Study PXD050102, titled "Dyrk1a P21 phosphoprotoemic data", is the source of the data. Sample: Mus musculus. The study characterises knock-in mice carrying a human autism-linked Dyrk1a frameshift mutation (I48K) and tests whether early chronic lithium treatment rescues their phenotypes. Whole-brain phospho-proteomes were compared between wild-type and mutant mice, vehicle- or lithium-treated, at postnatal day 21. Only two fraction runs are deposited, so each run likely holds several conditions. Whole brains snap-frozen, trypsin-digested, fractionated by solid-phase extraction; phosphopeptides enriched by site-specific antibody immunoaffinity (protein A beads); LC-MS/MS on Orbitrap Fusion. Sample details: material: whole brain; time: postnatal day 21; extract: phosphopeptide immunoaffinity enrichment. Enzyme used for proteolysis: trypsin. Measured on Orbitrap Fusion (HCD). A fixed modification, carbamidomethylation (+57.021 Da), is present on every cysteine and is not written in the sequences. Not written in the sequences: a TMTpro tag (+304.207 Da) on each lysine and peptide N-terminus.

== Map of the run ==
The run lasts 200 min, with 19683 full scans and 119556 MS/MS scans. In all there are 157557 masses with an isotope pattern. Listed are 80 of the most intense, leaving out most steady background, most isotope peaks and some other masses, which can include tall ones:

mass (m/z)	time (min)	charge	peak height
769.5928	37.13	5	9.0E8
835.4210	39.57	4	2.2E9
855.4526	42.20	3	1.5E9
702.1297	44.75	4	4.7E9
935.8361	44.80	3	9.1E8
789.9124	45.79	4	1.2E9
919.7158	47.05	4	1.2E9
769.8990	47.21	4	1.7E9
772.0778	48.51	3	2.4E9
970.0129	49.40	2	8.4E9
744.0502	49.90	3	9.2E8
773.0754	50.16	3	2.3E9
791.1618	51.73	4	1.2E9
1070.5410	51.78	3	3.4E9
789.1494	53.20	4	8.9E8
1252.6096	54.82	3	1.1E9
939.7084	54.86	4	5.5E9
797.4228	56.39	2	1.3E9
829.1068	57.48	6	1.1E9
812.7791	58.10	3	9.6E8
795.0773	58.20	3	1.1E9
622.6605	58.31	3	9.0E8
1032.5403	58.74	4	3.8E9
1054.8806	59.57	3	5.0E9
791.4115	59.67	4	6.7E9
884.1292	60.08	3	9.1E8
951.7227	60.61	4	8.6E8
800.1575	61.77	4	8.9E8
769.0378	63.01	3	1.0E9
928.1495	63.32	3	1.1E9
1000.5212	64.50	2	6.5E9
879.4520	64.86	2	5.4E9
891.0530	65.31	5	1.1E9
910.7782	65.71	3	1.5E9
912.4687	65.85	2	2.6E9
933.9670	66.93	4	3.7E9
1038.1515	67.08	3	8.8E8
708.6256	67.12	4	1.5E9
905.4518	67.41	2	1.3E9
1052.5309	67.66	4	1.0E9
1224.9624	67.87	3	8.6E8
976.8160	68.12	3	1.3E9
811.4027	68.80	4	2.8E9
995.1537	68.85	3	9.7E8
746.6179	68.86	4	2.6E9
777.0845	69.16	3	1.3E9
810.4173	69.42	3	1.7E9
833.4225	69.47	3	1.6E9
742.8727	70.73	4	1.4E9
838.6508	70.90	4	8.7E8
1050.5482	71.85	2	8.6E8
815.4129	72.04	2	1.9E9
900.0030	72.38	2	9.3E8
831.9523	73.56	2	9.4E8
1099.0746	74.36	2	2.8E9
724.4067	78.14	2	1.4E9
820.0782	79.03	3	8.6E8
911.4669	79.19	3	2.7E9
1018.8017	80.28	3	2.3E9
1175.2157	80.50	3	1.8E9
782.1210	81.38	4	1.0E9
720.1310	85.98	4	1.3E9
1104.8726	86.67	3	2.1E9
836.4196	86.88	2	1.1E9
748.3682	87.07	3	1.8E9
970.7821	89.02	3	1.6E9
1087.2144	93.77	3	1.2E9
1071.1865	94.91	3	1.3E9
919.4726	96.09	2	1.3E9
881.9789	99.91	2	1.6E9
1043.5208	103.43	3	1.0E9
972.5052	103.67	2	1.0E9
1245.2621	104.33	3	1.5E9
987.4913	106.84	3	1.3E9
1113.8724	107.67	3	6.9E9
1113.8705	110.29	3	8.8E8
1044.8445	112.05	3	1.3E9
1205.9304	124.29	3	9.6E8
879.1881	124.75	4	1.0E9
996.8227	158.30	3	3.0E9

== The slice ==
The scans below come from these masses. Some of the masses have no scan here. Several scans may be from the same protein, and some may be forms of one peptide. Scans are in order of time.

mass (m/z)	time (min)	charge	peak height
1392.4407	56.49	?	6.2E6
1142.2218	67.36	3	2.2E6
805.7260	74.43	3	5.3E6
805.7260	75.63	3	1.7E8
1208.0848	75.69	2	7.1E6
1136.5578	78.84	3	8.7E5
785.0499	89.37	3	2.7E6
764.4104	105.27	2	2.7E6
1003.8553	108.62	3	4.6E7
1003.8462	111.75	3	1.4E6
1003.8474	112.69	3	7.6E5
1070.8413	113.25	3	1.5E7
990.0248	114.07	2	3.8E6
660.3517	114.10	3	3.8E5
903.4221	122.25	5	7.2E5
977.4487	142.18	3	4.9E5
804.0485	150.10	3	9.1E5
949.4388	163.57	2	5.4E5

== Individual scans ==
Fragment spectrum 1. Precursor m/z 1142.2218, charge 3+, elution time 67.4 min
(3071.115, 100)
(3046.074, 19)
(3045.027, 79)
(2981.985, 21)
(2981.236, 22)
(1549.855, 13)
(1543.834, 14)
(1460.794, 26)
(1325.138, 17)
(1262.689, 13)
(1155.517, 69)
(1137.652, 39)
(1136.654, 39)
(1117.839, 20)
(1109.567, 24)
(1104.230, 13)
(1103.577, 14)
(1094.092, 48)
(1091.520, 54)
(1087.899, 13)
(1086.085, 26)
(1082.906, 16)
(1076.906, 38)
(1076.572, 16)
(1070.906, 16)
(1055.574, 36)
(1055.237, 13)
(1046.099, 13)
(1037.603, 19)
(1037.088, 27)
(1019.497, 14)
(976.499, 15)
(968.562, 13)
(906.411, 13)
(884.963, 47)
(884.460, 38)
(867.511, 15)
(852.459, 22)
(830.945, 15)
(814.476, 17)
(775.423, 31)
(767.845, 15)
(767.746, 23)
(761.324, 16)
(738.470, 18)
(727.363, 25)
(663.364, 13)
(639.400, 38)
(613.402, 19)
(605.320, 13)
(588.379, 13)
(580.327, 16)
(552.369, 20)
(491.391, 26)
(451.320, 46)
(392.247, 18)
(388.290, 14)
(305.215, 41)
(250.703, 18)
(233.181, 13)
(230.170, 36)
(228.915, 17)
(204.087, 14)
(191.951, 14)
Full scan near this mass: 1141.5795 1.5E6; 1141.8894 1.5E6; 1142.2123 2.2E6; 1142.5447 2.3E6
Identified fragments: b(8) (1155.52), b(8)-CH4SO (1091.52), b(11)-H3PO4++ 13C (884.96), y(1) (451.32), tag ion (305.22), y(8) 13C (1137.65), y(8) (1136.65), b(11)-H3PO4++ (884.46), y(3) (639.40), y(15)-H3PO4++ (1086.09), y(12)-H3PO4 (1460.79), b(4) (727.36), y(2) (552.37), b(1) (392.25), y(4) (738.47), b(3) (580.33), y(5) (867.51), y(10)-H3PO4 (1262.69), y(6) (968.56), b(4)-CH4SO (663.36)
Proposed sequence: STSM(+15.99)PTDDPKT(+79.97)PTGS(+79.97)PATEVSTK isolated at M+1
Estimated probability: 0.98
Next best: none in contention
Source protein: Lysine-specific demethylase 2B (Kdm2b, Q6P1G2)

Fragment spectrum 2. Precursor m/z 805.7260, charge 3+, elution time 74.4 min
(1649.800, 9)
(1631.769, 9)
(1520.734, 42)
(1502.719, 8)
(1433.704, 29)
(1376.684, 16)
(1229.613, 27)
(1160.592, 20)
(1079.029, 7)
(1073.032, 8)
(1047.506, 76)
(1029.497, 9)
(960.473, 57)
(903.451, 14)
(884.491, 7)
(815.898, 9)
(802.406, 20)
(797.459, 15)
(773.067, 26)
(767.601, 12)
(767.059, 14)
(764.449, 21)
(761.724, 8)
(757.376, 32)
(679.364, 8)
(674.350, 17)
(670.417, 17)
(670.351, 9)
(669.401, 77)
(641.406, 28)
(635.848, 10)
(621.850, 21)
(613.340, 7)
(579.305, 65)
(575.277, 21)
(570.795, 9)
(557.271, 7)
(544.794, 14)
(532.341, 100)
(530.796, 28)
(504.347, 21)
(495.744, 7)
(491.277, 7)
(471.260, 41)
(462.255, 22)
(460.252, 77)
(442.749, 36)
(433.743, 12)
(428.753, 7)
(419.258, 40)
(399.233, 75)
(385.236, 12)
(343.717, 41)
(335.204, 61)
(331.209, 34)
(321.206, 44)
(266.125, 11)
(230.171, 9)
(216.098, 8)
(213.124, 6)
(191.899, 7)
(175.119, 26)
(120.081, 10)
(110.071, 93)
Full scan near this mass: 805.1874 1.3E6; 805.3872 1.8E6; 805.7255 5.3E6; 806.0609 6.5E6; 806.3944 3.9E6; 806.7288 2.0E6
Identified fragments: b(2) (532.34), imm(H) (110.07), b(3) (669.40), y(4) (460.25), y(10) (1047.51), b(4)++ (399.23), b(8)-H3PO4++ (579.31), b(3)++ (335.20), y(9) (960.47), y(15)-H3PO4 (1520.73), b(6)++ (471.26), b(1) (419.26), b(5)++ (442.75), y(3) (331.21), y(14)-H3PO4 (1433.70), a(3) (641.41), y(12)-H3PO4 (1229.61), y(1) (175.12), parent-H3PO4+++ (773.07), b(6)-H2O++ (462.26), y(5) (575.28), a(2) (504.35), y(11) (1160.59), y(7) (802.41), y(6) (674.35), y(13)-H3PO4 (1376.68), b(4) (797.46), y(8) (903.45), b(7)++ (544.79), b(5)-H2O++ (433.74), internal HQ (266.13), imm(F) (120.08), b(9)-H3PO4++ (635.85), y(10)-H2O (1029.50), internal QS (216.10), b(10)-H3PO4++ (679.36), b(5) (884.49), y(5)-H2O (557.27)
Proposed sequence: NLHQSGFS(+79.97)LSGTQVDEGVR
Estimated probability: 0.99
Next best: none in contention
Source protein: Dihydropyrimidinase-related protein 3 (Dpysl3, Q62188)

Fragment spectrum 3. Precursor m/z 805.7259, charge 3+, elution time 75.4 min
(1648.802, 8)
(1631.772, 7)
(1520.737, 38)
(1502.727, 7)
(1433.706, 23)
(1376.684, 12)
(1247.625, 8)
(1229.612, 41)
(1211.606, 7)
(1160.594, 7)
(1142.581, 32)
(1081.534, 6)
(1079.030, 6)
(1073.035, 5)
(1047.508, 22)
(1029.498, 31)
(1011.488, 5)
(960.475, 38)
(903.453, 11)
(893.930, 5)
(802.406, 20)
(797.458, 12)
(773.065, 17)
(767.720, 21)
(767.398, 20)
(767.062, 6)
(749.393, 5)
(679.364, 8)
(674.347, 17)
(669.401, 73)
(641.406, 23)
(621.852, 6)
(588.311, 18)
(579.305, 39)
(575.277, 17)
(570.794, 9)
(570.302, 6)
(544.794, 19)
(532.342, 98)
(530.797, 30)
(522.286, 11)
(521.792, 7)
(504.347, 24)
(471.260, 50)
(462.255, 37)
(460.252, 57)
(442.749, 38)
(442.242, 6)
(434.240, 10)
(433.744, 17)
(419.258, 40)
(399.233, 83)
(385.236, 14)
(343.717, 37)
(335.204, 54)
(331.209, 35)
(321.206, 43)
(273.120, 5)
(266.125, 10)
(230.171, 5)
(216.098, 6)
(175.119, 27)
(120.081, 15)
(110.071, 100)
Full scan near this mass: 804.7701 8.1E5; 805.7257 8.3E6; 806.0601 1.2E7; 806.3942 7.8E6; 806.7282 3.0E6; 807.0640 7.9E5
The same precursor as scan 2. Shared peaks include that scan's y(4), y(5), y(6), y(7), y(8), y(9), y(10) and y(11).
Identified fragments: imm(H) (110.07), b(2) (532.34), b(4)++ (399.23), b(3) (669.40), y(4) (460.25), b(3)++ (335.20), b(6)++ (471.26), y(12)-H3PO4 (1229.61), b(1) (419.26), b(8)-H3PO4++ (579.31), b(5)++ (442.75), y(15)-H3PO4 (1520.74), y(9) (960.48), b(6)-H2O++ (462.26), y(3) (331.21), y(11)-H2O (1142.58), y(10)-H2O (1029.50), y(1) (175.12), a(2) (504.35), y(14)-H3PO4 (1433.71), a(3) (641.41), y(10) (1047.51), y(7) (802.41), b(7)++ (544.79), parent-H3PO4+++ (773.07), y(5) (575.28), y(6) (674.35), b(5)-H2O++ (433.74), imm(F) (120.08), y(13)-H3PO4 (1376.68), b(4) (797.46), y(8) (903.45), internal HQ (266.13), b(5)-NH3++ (434.24), b(10)-H3PO4++ (679.36), y(16)-H3PO4 (1648.80), y(11) (1160.59), internal QS (216.10), y(4)-H2O (442.24), internal QSG (273.12)
Proposed sequence: NLHQSGFS(+79.97)LSGTQVDEGVR
Estimated probability: 0.65
Next best: NLHQSGFSLS(+79.97)GTQVDEGVR (prob. 0.35)
Source protein: Dihydropyrimidinase-related protein 3 (Dpysl3, Q62188)

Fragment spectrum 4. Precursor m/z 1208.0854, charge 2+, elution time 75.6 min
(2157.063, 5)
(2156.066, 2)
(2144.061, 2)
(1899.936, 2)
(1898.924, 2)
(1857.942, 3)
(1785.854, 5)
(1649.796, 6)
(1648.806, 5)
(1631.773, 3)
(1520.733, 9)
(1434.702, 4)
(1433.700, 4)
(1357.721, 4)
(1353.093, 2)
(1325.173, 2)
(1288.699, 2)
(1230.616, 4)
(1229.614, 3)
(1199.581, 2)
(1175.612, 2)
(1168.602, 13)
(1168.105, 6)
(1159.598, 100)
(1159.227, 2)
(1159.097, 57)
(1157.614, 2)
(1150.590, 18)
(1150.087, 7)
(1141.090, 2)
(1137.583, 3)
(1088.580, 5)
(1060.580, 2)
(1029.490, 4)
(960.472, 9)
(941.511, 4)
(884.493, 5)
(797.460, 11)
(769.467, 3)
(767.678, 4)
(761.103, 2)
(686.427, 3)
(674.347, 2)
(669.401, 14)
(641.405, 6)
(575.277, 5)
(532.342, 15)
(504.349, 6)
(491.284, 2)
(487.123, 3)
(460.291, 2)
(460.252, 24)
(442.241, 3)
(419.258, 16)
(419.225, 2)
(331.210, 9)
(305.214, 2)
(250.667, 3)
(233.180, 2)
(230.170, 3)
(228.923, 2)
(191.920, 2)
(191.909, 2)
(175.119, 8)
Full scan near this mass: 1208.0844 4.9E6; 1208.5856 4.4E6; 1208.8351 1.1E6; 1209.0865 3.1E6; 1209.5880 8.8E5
The same neutral mass as scan 2, at another charge. A modification may sit on another residue here, which would move the fragments between the two sites. Recurring here: scan 2's b(4), b(5), y(1), y(3), y(4), y(5), y(6) and y(9).
Identified fragments: parent-H3PO4++ 13C (1159.60), parent-H3PO4++ (1159.10), y(4) (460.25), b(1) (419.26), b(2) (532.34), b(3) (669.40), b(4) (797.46), y(9) (960.47), y(3) (331.21), y(15)-H3PO4 (1520.73), y(1) (175.12), a(2) (504.35), y(16)-H3PO4 13C (1649.80), a(3) (641.41), y(17)-H3PO4 (1785.85), y(16)-H3PO4 (1648.81), y(5) (575.28), b(7) (1088.58), b(5) (884.49), y(14)-H3PO4 13C (1434.70), y(14)-H3PO4 (1433.70), y(10)-H3PO4 (1029.49), b(6) (941.51), y(12)-H3PO4 13C (1230.62), b(10)-H3PO4 (1357.72), b(15)-H3PO4 (1857.94), a(4) (769.47), y(4)-H2O (442.24), y(12)-H3PO4 (1229.61), y(18)-H3PO4 13C (1899.94), parent-NH3++ (1199.58), tag ion (305.21), a(7) (1060.58), y(6) (674.35), b(8) (1175.61), y(18)-H3PO4 (1898.92), b(9) (1288.70)
Proposed sequence: NLHQSGFSLS(+79.97)GTQVDEGVR
Estimated probability: 0.98
Next best: none in contention
Source protein: Dihydropyrimidinase-related protein 3 (Dpysl3, Q62188)

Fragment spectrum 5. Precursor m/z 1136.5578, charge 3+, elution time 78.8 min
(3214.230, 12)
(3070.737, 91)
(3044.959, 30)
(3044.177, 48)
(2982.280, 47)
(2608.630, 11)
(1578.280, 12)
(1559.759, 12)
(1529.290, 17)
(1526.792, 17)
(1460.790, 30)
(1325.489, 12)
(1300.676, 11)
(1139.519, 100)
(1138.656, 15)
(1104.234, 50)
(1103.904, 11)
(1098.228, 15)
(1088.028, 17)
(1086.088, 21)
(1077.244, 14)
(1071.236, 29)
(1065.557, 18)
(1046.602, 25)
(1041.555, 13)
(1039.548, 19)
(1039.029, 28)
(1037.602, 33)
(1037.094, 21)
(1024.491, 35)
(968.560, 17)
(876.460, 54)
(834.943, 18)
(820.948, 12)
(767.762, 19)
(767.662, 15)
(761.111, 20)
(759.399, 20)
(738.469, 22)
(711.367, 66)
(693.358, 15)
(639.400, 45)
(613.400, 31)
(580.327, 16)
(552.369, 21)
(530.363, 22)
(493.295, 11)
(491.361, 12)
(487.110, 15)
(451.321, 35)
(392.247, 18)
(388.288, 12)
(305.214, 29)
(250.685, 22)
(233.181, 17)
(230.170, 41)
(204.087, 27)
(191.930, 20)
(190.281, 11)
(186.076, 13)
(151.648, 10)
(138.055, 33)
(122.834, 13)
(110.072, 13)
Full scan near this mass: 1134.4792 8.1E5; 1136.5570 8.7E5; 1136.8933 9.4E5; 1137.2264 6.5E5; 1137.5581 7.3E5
Identified fragments: b(8) (1139.52), b(4) (711.37), b(11)-H3PO4++ (876.46), y(3) (639.40), y(1) (451.32), b(7) (1024.49), y(12)-H3PO4 (1460.79), tag ion (305.21), y(4) (738.47), y(15)-H3PO4++ (1086.09), y(2) (552.37), b(1) (392.25), b(10)++ (834.94), y(6) (968.56), b(3) (580.33), b(4)-H2O (693.36), parent-H3PO4+++ (1103.90), b(2) (493.30)
Proposed sequence: STSMPTDDPKT(+79.97)PTGS(+79.97)PATEVSTK
Estimated probability: 0.85
Next best: STSMPTDDPKT(+79.97)PT(+79.97)GSPATEVSTK (prob. 0.10)
Source protein: Lysine-specific demethylase 2B (Kdm2b, Q6P1G2)

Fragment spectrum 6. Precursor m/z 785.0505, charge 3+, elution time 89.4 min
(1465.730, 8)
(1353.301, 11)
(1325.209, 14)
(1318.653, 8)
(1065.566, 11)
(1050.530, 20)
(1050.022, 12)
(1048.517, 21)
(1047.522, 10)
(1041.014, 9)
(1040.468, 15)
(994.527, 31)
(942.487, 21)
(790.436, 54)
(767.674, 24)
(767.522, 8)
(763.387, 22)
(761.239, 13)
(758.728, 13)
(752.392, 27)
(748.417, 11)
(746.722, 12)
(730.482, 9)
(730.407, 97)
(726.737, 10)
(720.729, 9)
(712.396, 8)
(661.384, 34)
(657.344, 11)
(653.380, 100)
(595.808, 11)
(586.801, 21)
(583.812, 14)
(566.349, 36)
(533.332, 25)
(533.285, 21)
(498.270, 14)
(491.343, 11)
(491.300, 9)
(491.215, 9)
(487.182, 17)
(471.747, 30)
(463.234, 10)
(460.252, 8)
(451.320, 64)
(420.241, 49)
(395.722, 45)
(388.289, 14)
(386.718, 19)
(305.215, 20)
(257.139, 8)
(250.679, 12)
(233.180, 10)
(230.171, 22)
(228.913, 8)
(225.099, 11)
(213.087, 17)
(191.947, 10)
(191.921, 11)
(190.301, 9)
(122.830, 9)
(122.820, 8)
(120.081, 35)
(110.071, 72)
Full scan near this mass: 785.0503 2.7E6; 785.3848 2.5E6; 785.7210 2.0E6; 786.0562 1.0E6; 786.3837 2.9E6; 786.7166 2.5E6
Identified fragments: y(3) (653.38), b(4)-H3PO4 (730.41), imm(H) (110.07), y(1) (451.32), y(4) (790.44), b(1) (420.24), y(4)++ (395.72), y(2) (566.35), imm(F) (120.08), b(3) (661.38), y(6) (994.53), parent-H3PO4+++ (752.39), y(11)++ (763.39), y(7)++ (533.29), b(6)-H3PO4 (942.49), tag ion (305.22), y(4)-H2O++ (386.72), internal PD (213.09), b(6) (1040.47), y(8)++ (583.81), y(9)++ (657.34), internal HS (225.10), y(7) (1065.57), b(11)-H3PO4 (1465.73), y(5)-H2O++ (460.25), b(10)-H3PO4 (1318.65)
Proposed sequence: DLQS(+79.97)PDFTAGFHSDK
Estimated probability: 0.99
Next best: none in contention
Source protein: Inhibitor of Bruton tyrosine kinase (Ibtk, Q6ZPR6)

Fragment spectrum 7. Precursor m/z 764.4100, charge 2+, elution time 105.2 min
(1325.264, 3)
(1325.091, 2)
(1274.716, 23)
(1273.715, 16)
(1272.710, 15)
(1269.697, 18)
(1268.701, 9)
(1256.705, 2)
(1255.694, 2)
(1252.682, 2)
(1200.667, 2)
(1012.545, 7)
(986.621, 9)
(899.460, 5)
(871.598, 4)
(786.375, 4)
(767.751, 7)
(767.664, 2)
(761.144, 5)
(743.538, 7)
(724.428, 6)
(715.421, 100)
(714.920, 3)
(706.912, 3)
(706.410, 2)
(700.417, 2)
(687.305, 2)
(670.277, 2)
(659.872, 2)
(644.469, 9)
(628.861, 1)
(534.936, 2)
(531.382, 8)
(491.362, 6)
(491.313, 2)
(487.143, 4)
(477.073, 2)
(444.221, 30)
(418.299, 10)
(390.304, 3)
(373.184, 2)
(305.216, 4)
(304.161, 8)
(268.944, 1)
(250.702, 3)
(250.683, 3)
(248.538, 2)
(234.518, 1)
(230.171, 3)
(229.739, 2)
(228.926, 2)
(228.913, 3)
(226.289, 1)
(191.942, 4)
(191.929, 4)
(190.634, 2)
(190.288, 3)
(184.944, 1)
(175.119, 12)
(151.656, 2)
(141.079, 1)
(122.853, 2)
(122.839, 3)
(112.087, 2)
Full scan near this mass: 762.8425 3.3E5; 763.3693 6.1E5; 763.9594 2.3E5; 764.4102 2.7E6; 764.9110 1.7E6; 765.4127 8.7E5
Identified fragments: parent-H3PO4++ (715.42), y(4)-H3PO4 (444.22), y(1) (175.12), b(1) (418.30), b(6) (986.62), b(3) (644.47), y(2) (304.16), b(2) (531.38), y(9)-H3PO4 (1012.55), b(4) (743.54), y(8)-H3PO4 (899.46), b(5) (871.60), tag ion (305.22), y(7)-H3PO4 (786.38), a(1) (390.30), y(3)-H3PO4 (373.18), y(6)-H3PO4 (687.31), imm(R-NH3) (112.09)
Proposed sequence: LLLVQDAS(+79.97)ER
Estimated probability: 0.99
Next best: none in contention
Source protein: STARD3 N-terminal-like protein (Stard3nl, Q9DCI3)

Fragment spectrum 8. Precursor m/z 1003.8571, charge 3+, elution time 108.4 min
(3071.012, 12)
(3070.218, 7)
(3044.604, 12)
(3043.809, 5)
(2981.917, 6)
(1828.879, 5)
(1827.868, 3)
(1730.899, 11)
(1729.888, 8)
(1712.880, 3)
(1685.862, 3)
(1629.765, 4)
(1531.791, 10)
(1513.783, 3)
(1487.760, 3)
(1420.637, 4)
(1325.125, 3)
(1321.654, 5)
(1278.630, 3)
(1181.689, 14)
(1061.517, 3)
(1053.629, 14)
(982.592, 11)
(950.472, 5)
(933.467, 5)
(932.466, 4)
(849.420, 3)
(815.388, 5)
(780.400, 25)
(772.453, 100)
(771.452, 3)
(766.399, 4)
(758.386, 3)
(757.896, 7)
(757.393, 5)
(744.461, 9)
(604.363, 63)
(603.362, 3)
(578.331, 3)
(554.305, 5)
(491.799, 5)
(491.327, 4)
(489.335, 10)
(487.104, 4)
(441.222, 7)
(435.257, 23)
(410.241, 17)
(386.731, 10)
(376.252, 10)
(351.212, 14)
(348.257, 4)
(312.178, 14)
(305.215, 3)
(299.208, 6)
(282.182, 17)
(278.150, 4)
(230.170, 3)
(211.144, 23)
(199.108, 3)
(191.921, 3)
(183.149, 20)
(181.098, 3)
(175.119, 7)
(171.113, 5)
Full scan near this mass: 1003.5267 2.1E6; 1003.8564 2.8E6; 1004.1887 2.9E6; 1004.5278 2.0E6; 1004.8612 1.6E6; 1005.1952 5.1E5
Identified fragments: b(5) (772.45), b(3) (604.36), y(6) (780.40), internal PL (211.14), internal PL-CO (183.15), internal APL (282.18), internal PLAQ (410.24), b(9) (1181.69), b(8) (1053.63), y(2) (312.18), y(16)-H3PO4 13C (1730.90), b(7) (982.59), b(1) (376.25), b(2) (489.34), y(14)-H3PO4 (1531.79), a(5) (744.46), y(16)-H3PO4 (1729.89), y(1) (175.12), y(3) (441.22), y(4) (554.31), y(8)-H3PO4 (950.47), y(16) 13C (1828.88), internal LG (171.11), y(12)-H3PO4 (1321.65), y(14)++ (815.39), y(14) (1629.77), a(1) (348.26), y(14)-H3PO4++ (766.40), y(7)-H3PO4 (849.42), internal PT-H2O (181.10), internal PAPLAQ (578.33), y(16) (1827.87), internal PT (199.11), tag ion (305.22), y(19)-H2O++ (1061.52)
Proposed sequence: ALDPAPLAQPTPLGSVQTS(+79.97)PELEHR isolated at M+1
Estimated probability: 0.95
Next best: none in contention
Source protein: Transmembrane protein 266 (Tmem266, Q8BZB3)

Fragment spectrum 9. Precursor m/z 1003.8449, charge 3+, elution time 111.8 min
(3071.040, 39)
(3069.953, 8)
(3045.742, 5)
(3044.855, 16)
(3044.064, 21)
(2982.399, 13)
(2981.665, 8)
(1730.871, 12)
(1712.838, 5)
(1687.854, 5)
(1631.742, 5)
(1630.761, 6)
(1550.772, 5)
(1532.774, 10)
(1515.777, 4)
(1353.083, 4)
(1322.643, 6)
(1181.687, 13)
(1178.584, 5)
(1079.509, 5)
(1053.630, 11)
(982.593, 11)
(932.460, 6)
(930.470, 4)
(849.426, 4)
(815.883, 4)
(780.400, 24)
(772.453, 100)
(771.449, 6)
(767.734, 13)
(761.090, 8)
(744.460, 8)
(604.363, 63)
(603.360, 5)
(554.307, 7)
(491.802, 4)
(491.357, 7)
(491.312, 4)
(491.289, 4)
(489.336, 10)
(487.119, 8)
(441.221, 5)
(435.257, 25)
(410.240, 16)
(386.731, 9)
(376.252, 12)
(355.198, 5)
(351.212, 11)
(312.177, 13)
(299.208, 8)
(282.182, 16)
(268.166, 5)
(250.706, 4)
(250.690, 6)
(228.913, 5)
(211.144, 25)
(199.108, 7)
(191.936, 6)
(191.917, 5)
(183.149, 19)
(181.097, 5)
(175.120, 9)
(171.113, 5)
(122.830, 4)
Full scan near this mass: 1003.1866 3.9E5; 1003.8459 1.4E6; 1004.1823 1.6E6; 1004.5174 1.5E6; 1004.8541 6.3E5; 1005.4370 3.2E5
Identified fragments: b(5) (772.45), b(3) (604.36), internal PL (211.14), y(6) (780.40), internal PL-CO (183.15), internal PLAQ (410.24), internal APL (282.18), y(2) (312.18), b(9) (1181.69), y(16)-H3PO4 (1730.87), b(1) (376.25), b(7) (982.59), b(8) (1053.63), b(2) (489.34), y(14)-H2O (1532.77), y(1) (175.12), a(5) (744.46), y(4) (554.31), y(12)-H2O (1322.64), y(3) (441.22), internal PLG (268.17), y(9)-H2O (1079.51), internal PLGS (355.20), y(14) (1550.77), internal LG (171.11), y(10)-H2O (1178.58), y(7)-H2O (849.43)
Proposed sequence: ALDPAPLAQPT(+79.97)PLGSVQ(+0.98)TSPELEHR
Estimated probability: 0.60
Next best: ALDPAPLAQPT(+79.97)PLGSVQTSPELEHR isolated at M+1 (prob. 0.25)
Source protein: Transmembrane protein 266 (Tmem266, Q8BZB3)

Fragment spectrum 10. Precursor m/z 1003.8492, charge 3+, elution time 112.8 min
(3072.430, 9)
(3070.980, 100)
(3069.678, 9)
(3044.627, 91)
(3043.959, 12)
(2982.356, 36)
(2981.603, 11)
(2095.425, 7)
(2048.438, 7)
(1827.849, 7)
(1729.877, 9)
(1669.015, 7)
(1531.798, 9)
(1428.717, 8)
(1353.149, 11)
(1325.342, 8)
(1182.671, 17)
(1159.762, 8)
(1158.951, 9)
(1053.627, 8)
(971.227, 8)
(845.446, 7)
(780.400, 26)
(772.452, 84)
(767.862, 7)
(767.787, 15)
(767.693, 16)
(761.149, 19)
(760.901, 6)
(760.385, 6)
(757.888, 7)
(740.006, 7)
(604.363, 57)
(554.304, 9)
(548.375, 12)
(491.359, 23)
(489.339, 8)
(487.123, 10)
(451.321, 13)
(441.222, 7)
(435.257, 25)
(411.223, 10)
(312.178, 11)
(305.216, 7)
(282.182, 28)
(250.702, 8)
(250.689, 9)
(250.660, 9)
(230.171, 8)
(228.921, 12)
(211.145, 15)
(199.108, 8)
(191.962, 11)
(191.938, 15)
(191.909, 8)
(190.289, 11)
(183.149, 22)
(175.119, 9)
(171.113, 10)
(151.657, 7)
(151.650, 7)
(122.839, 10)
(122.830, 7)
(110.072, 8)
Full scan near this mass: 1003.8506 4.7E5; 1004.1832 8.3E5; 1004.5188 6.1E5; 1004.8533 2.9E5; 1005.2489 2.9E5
Identified fragments: b(5) (772.45), b(3) (604.36), internal APL (282.18), y(6) (780.40), y(2) (312.18), y(4) (554.30), y(14)-H3PO4 (1531.80), y(1) (175.12), y(16)-H3PO4 (1729.88), imm(H) (110.07), b(2) (489.34), b(8) (1053.63), y(3) (441.22), tag ion (305.22), y(16) (1827.85)
Proposed sequence: ALDPAPLAQPTPLGSVQTS(+79.97)PELEHR isolated at M+1
Estimated probability: 0.55
Next best: ALDPAPLAQ(+0.98)PT(+79.97)PLGSVQTSPELEHR (prob. 0.15); ALDPAPLAQPTPLGSVQT(+79.97)SPELEHR isolated at M+1 (prob. 0.05); ALDPAPLAQPTPLGS(+79.97)VQTSPELEHR isolated at M+1 (prob. 0.05)
Source protein: Transmembrane protein 266 (Tmem266, Q8BZB3)

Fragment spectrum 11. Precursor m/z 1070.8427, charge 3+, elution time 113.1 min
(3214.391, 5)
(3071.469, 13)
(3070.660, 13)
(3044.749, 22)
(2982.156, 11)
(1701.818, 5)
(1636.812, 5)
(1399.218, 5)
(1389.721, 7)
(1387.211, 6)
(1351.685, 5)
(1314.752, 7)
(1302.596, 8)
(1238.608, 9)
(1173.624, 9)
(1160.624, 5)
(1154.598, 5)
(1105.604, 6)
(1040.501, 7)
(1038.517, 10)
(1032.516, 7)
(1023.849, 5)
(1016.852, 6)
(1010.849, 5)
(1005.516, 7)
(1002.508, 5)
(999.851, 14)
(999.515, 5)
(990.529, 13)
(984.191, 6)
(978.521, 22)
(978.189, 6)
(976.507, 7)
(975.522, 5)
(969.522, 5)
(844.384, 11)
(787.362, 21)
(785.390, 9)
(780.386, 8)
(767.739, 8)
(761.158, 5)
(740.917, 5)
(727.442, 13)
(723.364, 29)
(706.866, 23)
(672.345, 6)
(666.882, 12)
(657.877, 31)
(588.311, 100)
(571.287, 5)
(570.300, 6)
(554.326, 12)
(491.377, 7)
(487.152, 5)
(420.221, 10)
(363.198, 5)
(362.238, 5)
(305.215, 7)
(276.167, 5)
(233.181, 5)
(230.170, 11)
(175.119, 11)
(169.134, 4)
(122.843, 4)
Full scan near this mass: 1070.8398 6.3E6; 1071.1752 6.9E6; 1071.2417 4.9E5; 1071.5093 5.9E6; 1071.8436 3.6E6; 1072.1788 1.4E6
Identified fragments: y(6) (588.31), y(11)-H3PO4++ (657.88), b(4)-CH4SO (723.36), y(11)++ (706.87), b(4) (787.36), b(5) (844.38), y(1) (175.12), y(4) (420.22), y(9)-H3PO4 (785.39), b(9)-CH4SO (1238.61), b(5)-CH4SO (780.39), b(9) (1302.60), b(7)-CH4SO (976.51), y(11)-H3PO4 (1314.75), b(7) (1040.50), tag ion (305.22), y(6)-H2O (570.30), y(3) (363.20), b(10)-CH4SO (1351.69), y(6)-NH3 (571.29), y(2) (276.17), b(1) (362.24)
Proposed sequence: GM(+15.99)YDGPVFDLTTT(+79.97)PKGGT(+79.97)PAGSTR
Estimated probability: 0.80
Next best: GM(+15.99)YDGPVFDLT(+79.97)TTPKGGT(+79.97)PAGSTR (prob. 0.10); GM(+15.99)YDGPVFDLTT(+79.97)TPKGGT(+79.97)PAGSTR (prob. 0.05)
Source protein: Dihydropyrimidinase-related protein 3 (Dpysl3, Q62188)

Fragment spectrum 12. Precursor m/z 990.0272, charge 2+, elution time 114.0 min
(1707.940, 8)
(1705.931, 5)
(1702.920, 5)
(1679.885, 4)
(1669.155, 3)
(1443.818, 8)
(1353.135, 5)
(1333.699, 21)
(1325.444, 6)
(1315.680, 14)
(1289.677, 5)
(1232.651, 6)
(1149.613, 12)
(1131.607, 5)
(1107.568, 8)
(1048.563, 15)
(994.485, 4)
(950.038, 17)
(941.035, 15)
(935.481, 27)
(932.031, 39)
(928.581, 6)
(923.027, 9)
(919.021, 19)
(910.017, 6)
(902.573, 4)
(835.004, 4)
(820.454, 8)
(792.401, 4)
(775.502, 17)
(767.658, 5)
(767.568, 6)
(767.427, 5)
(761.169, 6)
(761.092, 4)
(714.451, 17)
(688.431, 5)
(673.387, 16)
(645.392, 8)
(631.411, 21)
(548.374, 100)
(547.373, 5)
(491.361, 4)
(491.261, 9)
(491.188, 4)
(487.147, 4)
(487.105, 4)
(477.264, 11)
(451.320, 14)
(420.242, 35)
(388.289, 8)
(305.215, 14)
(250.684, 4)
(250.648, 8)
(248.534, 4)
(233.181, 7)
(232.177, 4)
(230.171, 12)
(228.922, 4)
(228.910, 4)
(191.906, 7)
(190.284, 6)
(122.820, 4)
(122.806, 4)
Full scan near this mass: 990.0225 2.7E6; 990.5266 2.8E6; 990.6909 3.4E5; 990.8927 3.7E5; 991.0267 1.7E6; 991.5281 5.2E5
Identified fragments: y(2) (548.37), b(1) (420.24), b(6) (935.48), b(10)-H3PO4 (1333.70), y(3)-H3PO4 (631.41), b(4) (673.39), parent-H3PO4++ (941.04), b(7) (1048.56), tag ion (305.22), y(1) (451.32), b(8) (1149.61), b(2) (477.26), b(5) (820.45), a(4) (645.39), b(9)-H2O (1232.65), b(8)-H2O (1131.61)
Proposed sequence: DGPVFDLTTT(+79.97)PK
Estimated probability: 0.95
Next best: none in contention
Source protein: Dihydropyrimidinase-related protein 3 (Dpysl3, Q62188)

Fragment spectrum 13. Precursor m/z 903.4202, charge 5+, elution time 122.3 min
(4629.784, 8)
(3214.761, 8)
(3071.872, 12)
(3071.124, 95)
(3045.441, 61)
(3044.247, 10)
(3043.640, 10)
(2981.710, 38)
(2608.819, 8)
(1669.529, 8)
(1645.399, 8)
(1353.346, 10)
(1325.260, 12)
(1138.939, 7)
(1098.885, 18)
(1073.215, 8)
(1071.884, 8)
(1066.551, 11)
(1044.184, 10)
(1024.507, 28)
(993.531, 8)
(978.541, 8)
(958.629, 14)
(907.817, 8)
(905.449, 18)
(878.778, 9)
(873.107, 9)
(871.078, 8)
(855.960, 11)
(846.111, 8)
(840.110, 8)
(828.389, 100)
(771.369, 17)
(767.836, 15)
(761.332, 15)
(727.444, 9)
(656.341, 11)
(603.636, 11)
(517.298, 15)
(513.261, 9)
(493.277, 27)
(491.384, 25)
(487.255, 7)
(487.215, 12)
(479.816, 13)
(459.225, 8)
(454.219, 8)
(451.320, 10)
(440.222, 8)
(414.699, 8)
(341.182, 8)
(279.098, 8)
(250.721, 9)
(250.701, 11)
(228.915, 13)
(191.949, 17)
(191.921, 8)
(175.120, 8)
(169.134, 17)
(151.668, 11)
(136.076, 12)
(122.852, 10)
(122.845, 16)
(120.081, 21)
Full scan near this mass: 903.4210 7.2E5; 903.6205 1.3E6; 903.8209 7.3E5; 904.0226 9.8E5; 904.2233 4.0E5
Identified fragments: none
Proposed sequence: no reliable match

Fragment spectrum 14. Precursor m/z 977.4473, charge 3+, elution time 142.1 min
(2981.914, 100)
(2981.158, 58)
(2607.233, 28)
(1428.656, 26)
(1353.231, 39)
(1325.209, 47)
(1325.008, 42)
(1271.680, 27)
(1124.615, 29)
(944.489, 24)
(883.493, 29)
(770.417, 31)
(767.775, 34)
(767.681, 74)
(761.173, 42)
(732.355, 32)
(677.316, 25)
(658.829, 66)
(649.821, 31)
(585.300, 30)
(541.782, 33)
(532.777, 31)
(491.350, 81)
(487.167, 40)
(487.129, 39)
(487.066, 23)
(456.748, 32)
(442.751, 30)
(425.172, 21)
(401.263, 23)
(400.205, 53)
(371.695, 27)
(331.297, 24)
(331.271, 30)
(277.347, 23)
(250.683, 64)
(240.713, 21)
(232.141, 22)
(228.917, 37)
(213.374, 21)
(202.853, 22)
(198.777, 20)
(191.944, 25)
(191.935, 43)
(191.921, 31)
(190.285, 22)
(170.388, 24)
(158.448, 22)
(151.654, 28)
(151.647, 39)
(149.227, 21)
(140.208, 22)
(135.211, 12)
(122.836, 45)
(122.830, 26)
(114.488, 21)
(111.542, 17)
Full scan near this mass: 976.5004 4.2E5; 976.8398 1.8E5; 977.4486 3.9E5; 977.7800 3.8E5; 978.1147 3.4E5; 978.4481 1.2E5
Identified fragments: b(5)++ (400.21), b(8)-H3PO4++ (541.78), b(6)++ (456.75), y(7)-H3PO4 (770.42), b(10)-H3PO4++ (649.82), b(9)-H3PO4++ (585.30), y(8)-H3PO4 (883.49), b(4)++ (371.70), y(2) (232.14)
Proposed sequence: NHEGGLS(+79.97)TSEFFASTLT(+79.97)LDNLGR
Estimated probability: 0.35
Next best: NHEGGLST(+79.97)SEFFASTLT(+79.97)LDNLGR (prob. 0.25); NHEGGLSTSEFFAS(+79.97)TLT(+79.97)LDNLGR (prob. 0.10); NHEGGLSTSEFFAST(+79.97)LT(+79.97)LDNLGR (prob. 0.05)
Source protein: Solute carrier organic anion transporter family member 3A1 (Slco3a1, Q8R3L5), if the peptide is right

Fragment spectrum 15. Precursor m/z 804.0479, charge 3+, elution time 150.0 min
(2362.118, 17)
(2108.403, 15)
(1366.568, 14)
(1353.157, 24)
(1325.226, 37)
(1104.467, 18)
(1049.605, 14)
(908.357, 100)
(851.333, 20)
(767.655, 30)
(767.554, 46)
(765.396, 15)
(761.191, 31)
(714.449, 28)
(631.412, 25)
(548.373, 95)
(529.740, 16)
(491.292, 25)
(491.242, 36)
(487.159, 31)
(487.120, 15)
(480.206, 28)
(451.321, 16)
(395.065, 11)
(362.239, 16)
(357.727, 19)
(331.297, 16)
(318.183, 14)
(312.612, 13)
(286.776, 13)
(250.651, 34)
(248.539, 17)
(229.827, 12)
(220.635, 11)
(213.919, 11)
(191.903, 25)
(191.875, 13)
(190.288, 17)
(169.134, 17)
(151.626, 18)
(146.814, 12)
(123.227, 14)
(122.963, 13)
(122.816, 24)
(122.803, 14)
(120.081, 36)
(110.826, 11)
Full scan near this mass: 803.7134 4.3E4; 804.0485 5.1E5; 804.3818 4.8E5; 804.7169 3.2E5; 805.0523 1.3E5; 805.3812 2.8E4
Against scan 12, the neutral mass is about 431.08 Da heavier. Shared peaks include that scan's y(1) and y(2). Moved by the same mass: scan 12's b(1) to 851.33 (b(4) here), b(2) to 908.36 (b(5) here), b(4) to 1104.47 (b(7) here), b(6) to 1366.57 (b(9) here).
Identified fragments: b(5) (908.36), y(2) (548.37), imm(F) (120.08), y(3)-H3PO4 (631.41), b(4) (851.33), b(7) (1104.47), b(1) (362.24), y(1) (451.32), b(9) (1366.57)
Proposed sequence: GMY(+79.97)DGPVFDLTTT(+79.97)PK
Estimated probability: 0.90
Next best: none in contention
Source protein: Dihydropyrimidinase-related protein 3 (Dpysl3, Q62188)

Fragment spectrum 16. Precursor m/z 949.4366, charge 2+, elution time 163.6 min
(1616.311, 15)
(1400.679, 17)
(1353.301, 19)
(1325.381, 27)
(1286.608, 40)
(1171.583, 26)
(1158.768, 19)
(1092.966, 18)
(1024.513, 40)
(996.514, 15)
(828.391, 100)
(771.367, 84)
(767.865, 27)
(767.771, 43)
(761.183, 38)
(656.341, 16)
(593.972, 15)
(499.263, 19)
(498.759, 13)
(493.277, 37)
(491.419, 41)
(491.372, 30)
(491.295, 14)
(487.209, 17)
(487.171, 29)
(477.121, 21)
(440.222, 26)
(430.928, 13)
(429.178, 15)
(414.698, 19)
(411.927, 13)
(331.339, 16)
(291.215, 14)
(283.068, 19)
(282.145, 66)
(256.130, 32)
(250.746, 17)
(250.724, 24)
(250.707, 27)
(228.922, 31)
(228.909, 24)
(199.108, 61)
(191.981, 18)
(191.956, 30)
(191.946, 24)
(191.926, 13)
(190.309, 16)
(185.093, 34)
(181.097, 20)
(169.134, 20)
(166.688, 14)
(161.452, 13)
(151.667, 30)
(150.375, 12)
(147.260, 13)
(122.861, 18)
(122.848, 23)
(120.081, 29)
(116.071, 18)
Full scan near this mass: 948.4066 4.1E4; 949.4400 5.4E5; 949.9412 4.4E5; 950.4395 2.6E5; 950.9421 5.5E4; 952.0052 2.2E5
Identified fragments: b(5) (828.39), b(4) (771.37), y(2)-H3PO4 (199.11), b(7) (1024.51), b(9) (1286.61), b(2) (493.28), imm(F) (120.08), b(8) (1171.58), y(1) (116.07), b(3) (656.34), a(7) (996.51)
Proposed sequence: GMYDGPVFDLTTT(+79.97)P
Estimated probability: 0.75
Next best: GMYDGPVFDLT(+79.97)TTP (prob. 0.20); GMYDGPVFDLTT(+79.97)TP (prob. 0.05)
Source protein: Dihydropyrimidinase-related protein 3 (Dpysl3, Q62188)

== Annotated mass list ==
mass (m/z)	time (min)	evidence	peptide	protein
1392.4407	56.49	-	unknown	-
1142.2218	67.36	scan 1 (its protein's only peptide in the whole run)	STSM(+15.99)PTDDPKT(+79.97)PTGS(+79.97)PATEVSTK isolated at M+1	Kdm2b (rests on one peptide)
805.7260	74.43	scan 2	NLHQSGFS(+79.97)LSGTQVDEGVR	Dpysl3
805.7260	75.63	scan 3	NLHQSGFS(+79.97)LSGTQVDEGVR (site uncertain)	Dpysl3
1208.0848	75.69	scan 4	NLHQSGFSLS(+79.97)GTQVDEGVR	Dpysl3
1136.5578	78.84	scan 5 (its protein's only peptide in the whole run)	STSMPTDDPKT(+79.97)PTGS(+79.97)PATEVSTK (site uncertain)	Kdm2b (rests on one peptide)
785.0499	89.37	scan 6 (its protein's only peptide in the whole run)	DLQS(+79.97)PDFTAGFHSDK	Ibtk (rests on one peptide)
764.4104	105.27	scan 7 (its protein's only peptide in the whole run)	LLLVQDAS(+79.97)ER	Stard3nl (rests on one peptide)
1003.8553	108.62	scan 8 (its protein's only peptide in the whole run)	ALDPAPLAQPTPLGSVQTS(+79.97)PELEHR isolated at M+1	Tmem266 (rests on one peptide)
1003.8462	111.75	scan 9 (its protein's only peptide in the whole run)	ALDPAPLAQPT(+79.97)PLGSVQ(+0.98)TSPELEHR (uncertain)	Tmem266 (rests on one peptide)
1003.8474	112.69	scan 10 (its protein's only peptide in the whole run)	ALDPAPLAQPTPLGSVQTS(+79.97)PELEHR isolated at M+1 (modification uncertain)	Tmem266 (rests on one peptide)
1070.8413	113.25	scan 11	GM(+15.99)YDGPVFDLTTT(+79.97)PKGGT(+79.97)PAGSTR (site uncertain)	Dpysl3
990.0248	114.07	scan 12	DGPVFDLTTT(+79.97)PK	Dpysl3
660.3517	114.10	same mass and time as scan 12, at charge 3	DGPVFDLTTT(+79.97)PK	Dpysl3
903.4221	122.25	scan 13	unknown	-
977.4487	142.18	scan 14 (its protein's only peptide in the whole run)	NHEGGLS(+79.97)TSEFFASTLT(+79.97)LDNLGR (only a guess)	Slco3a1, if the peptide is right (rests on one peptide)
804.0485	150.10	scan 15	GMY(+79.97)DGPVFDLTTT(+79.97)PK	Dpysl3
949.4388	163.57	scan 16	GMYDGPVFDLTTT(+79.97)P (site uncertain)	Dpysl3

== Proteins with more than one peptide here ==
- Scans 2, 3, 4, 11, 12, 15 and 16: 5 peptides of Dihydropyrimidinase-related protein 3 (Dpysl3, Q62188). These scans cover residues 497-520 and 532-550 of its 570 residues.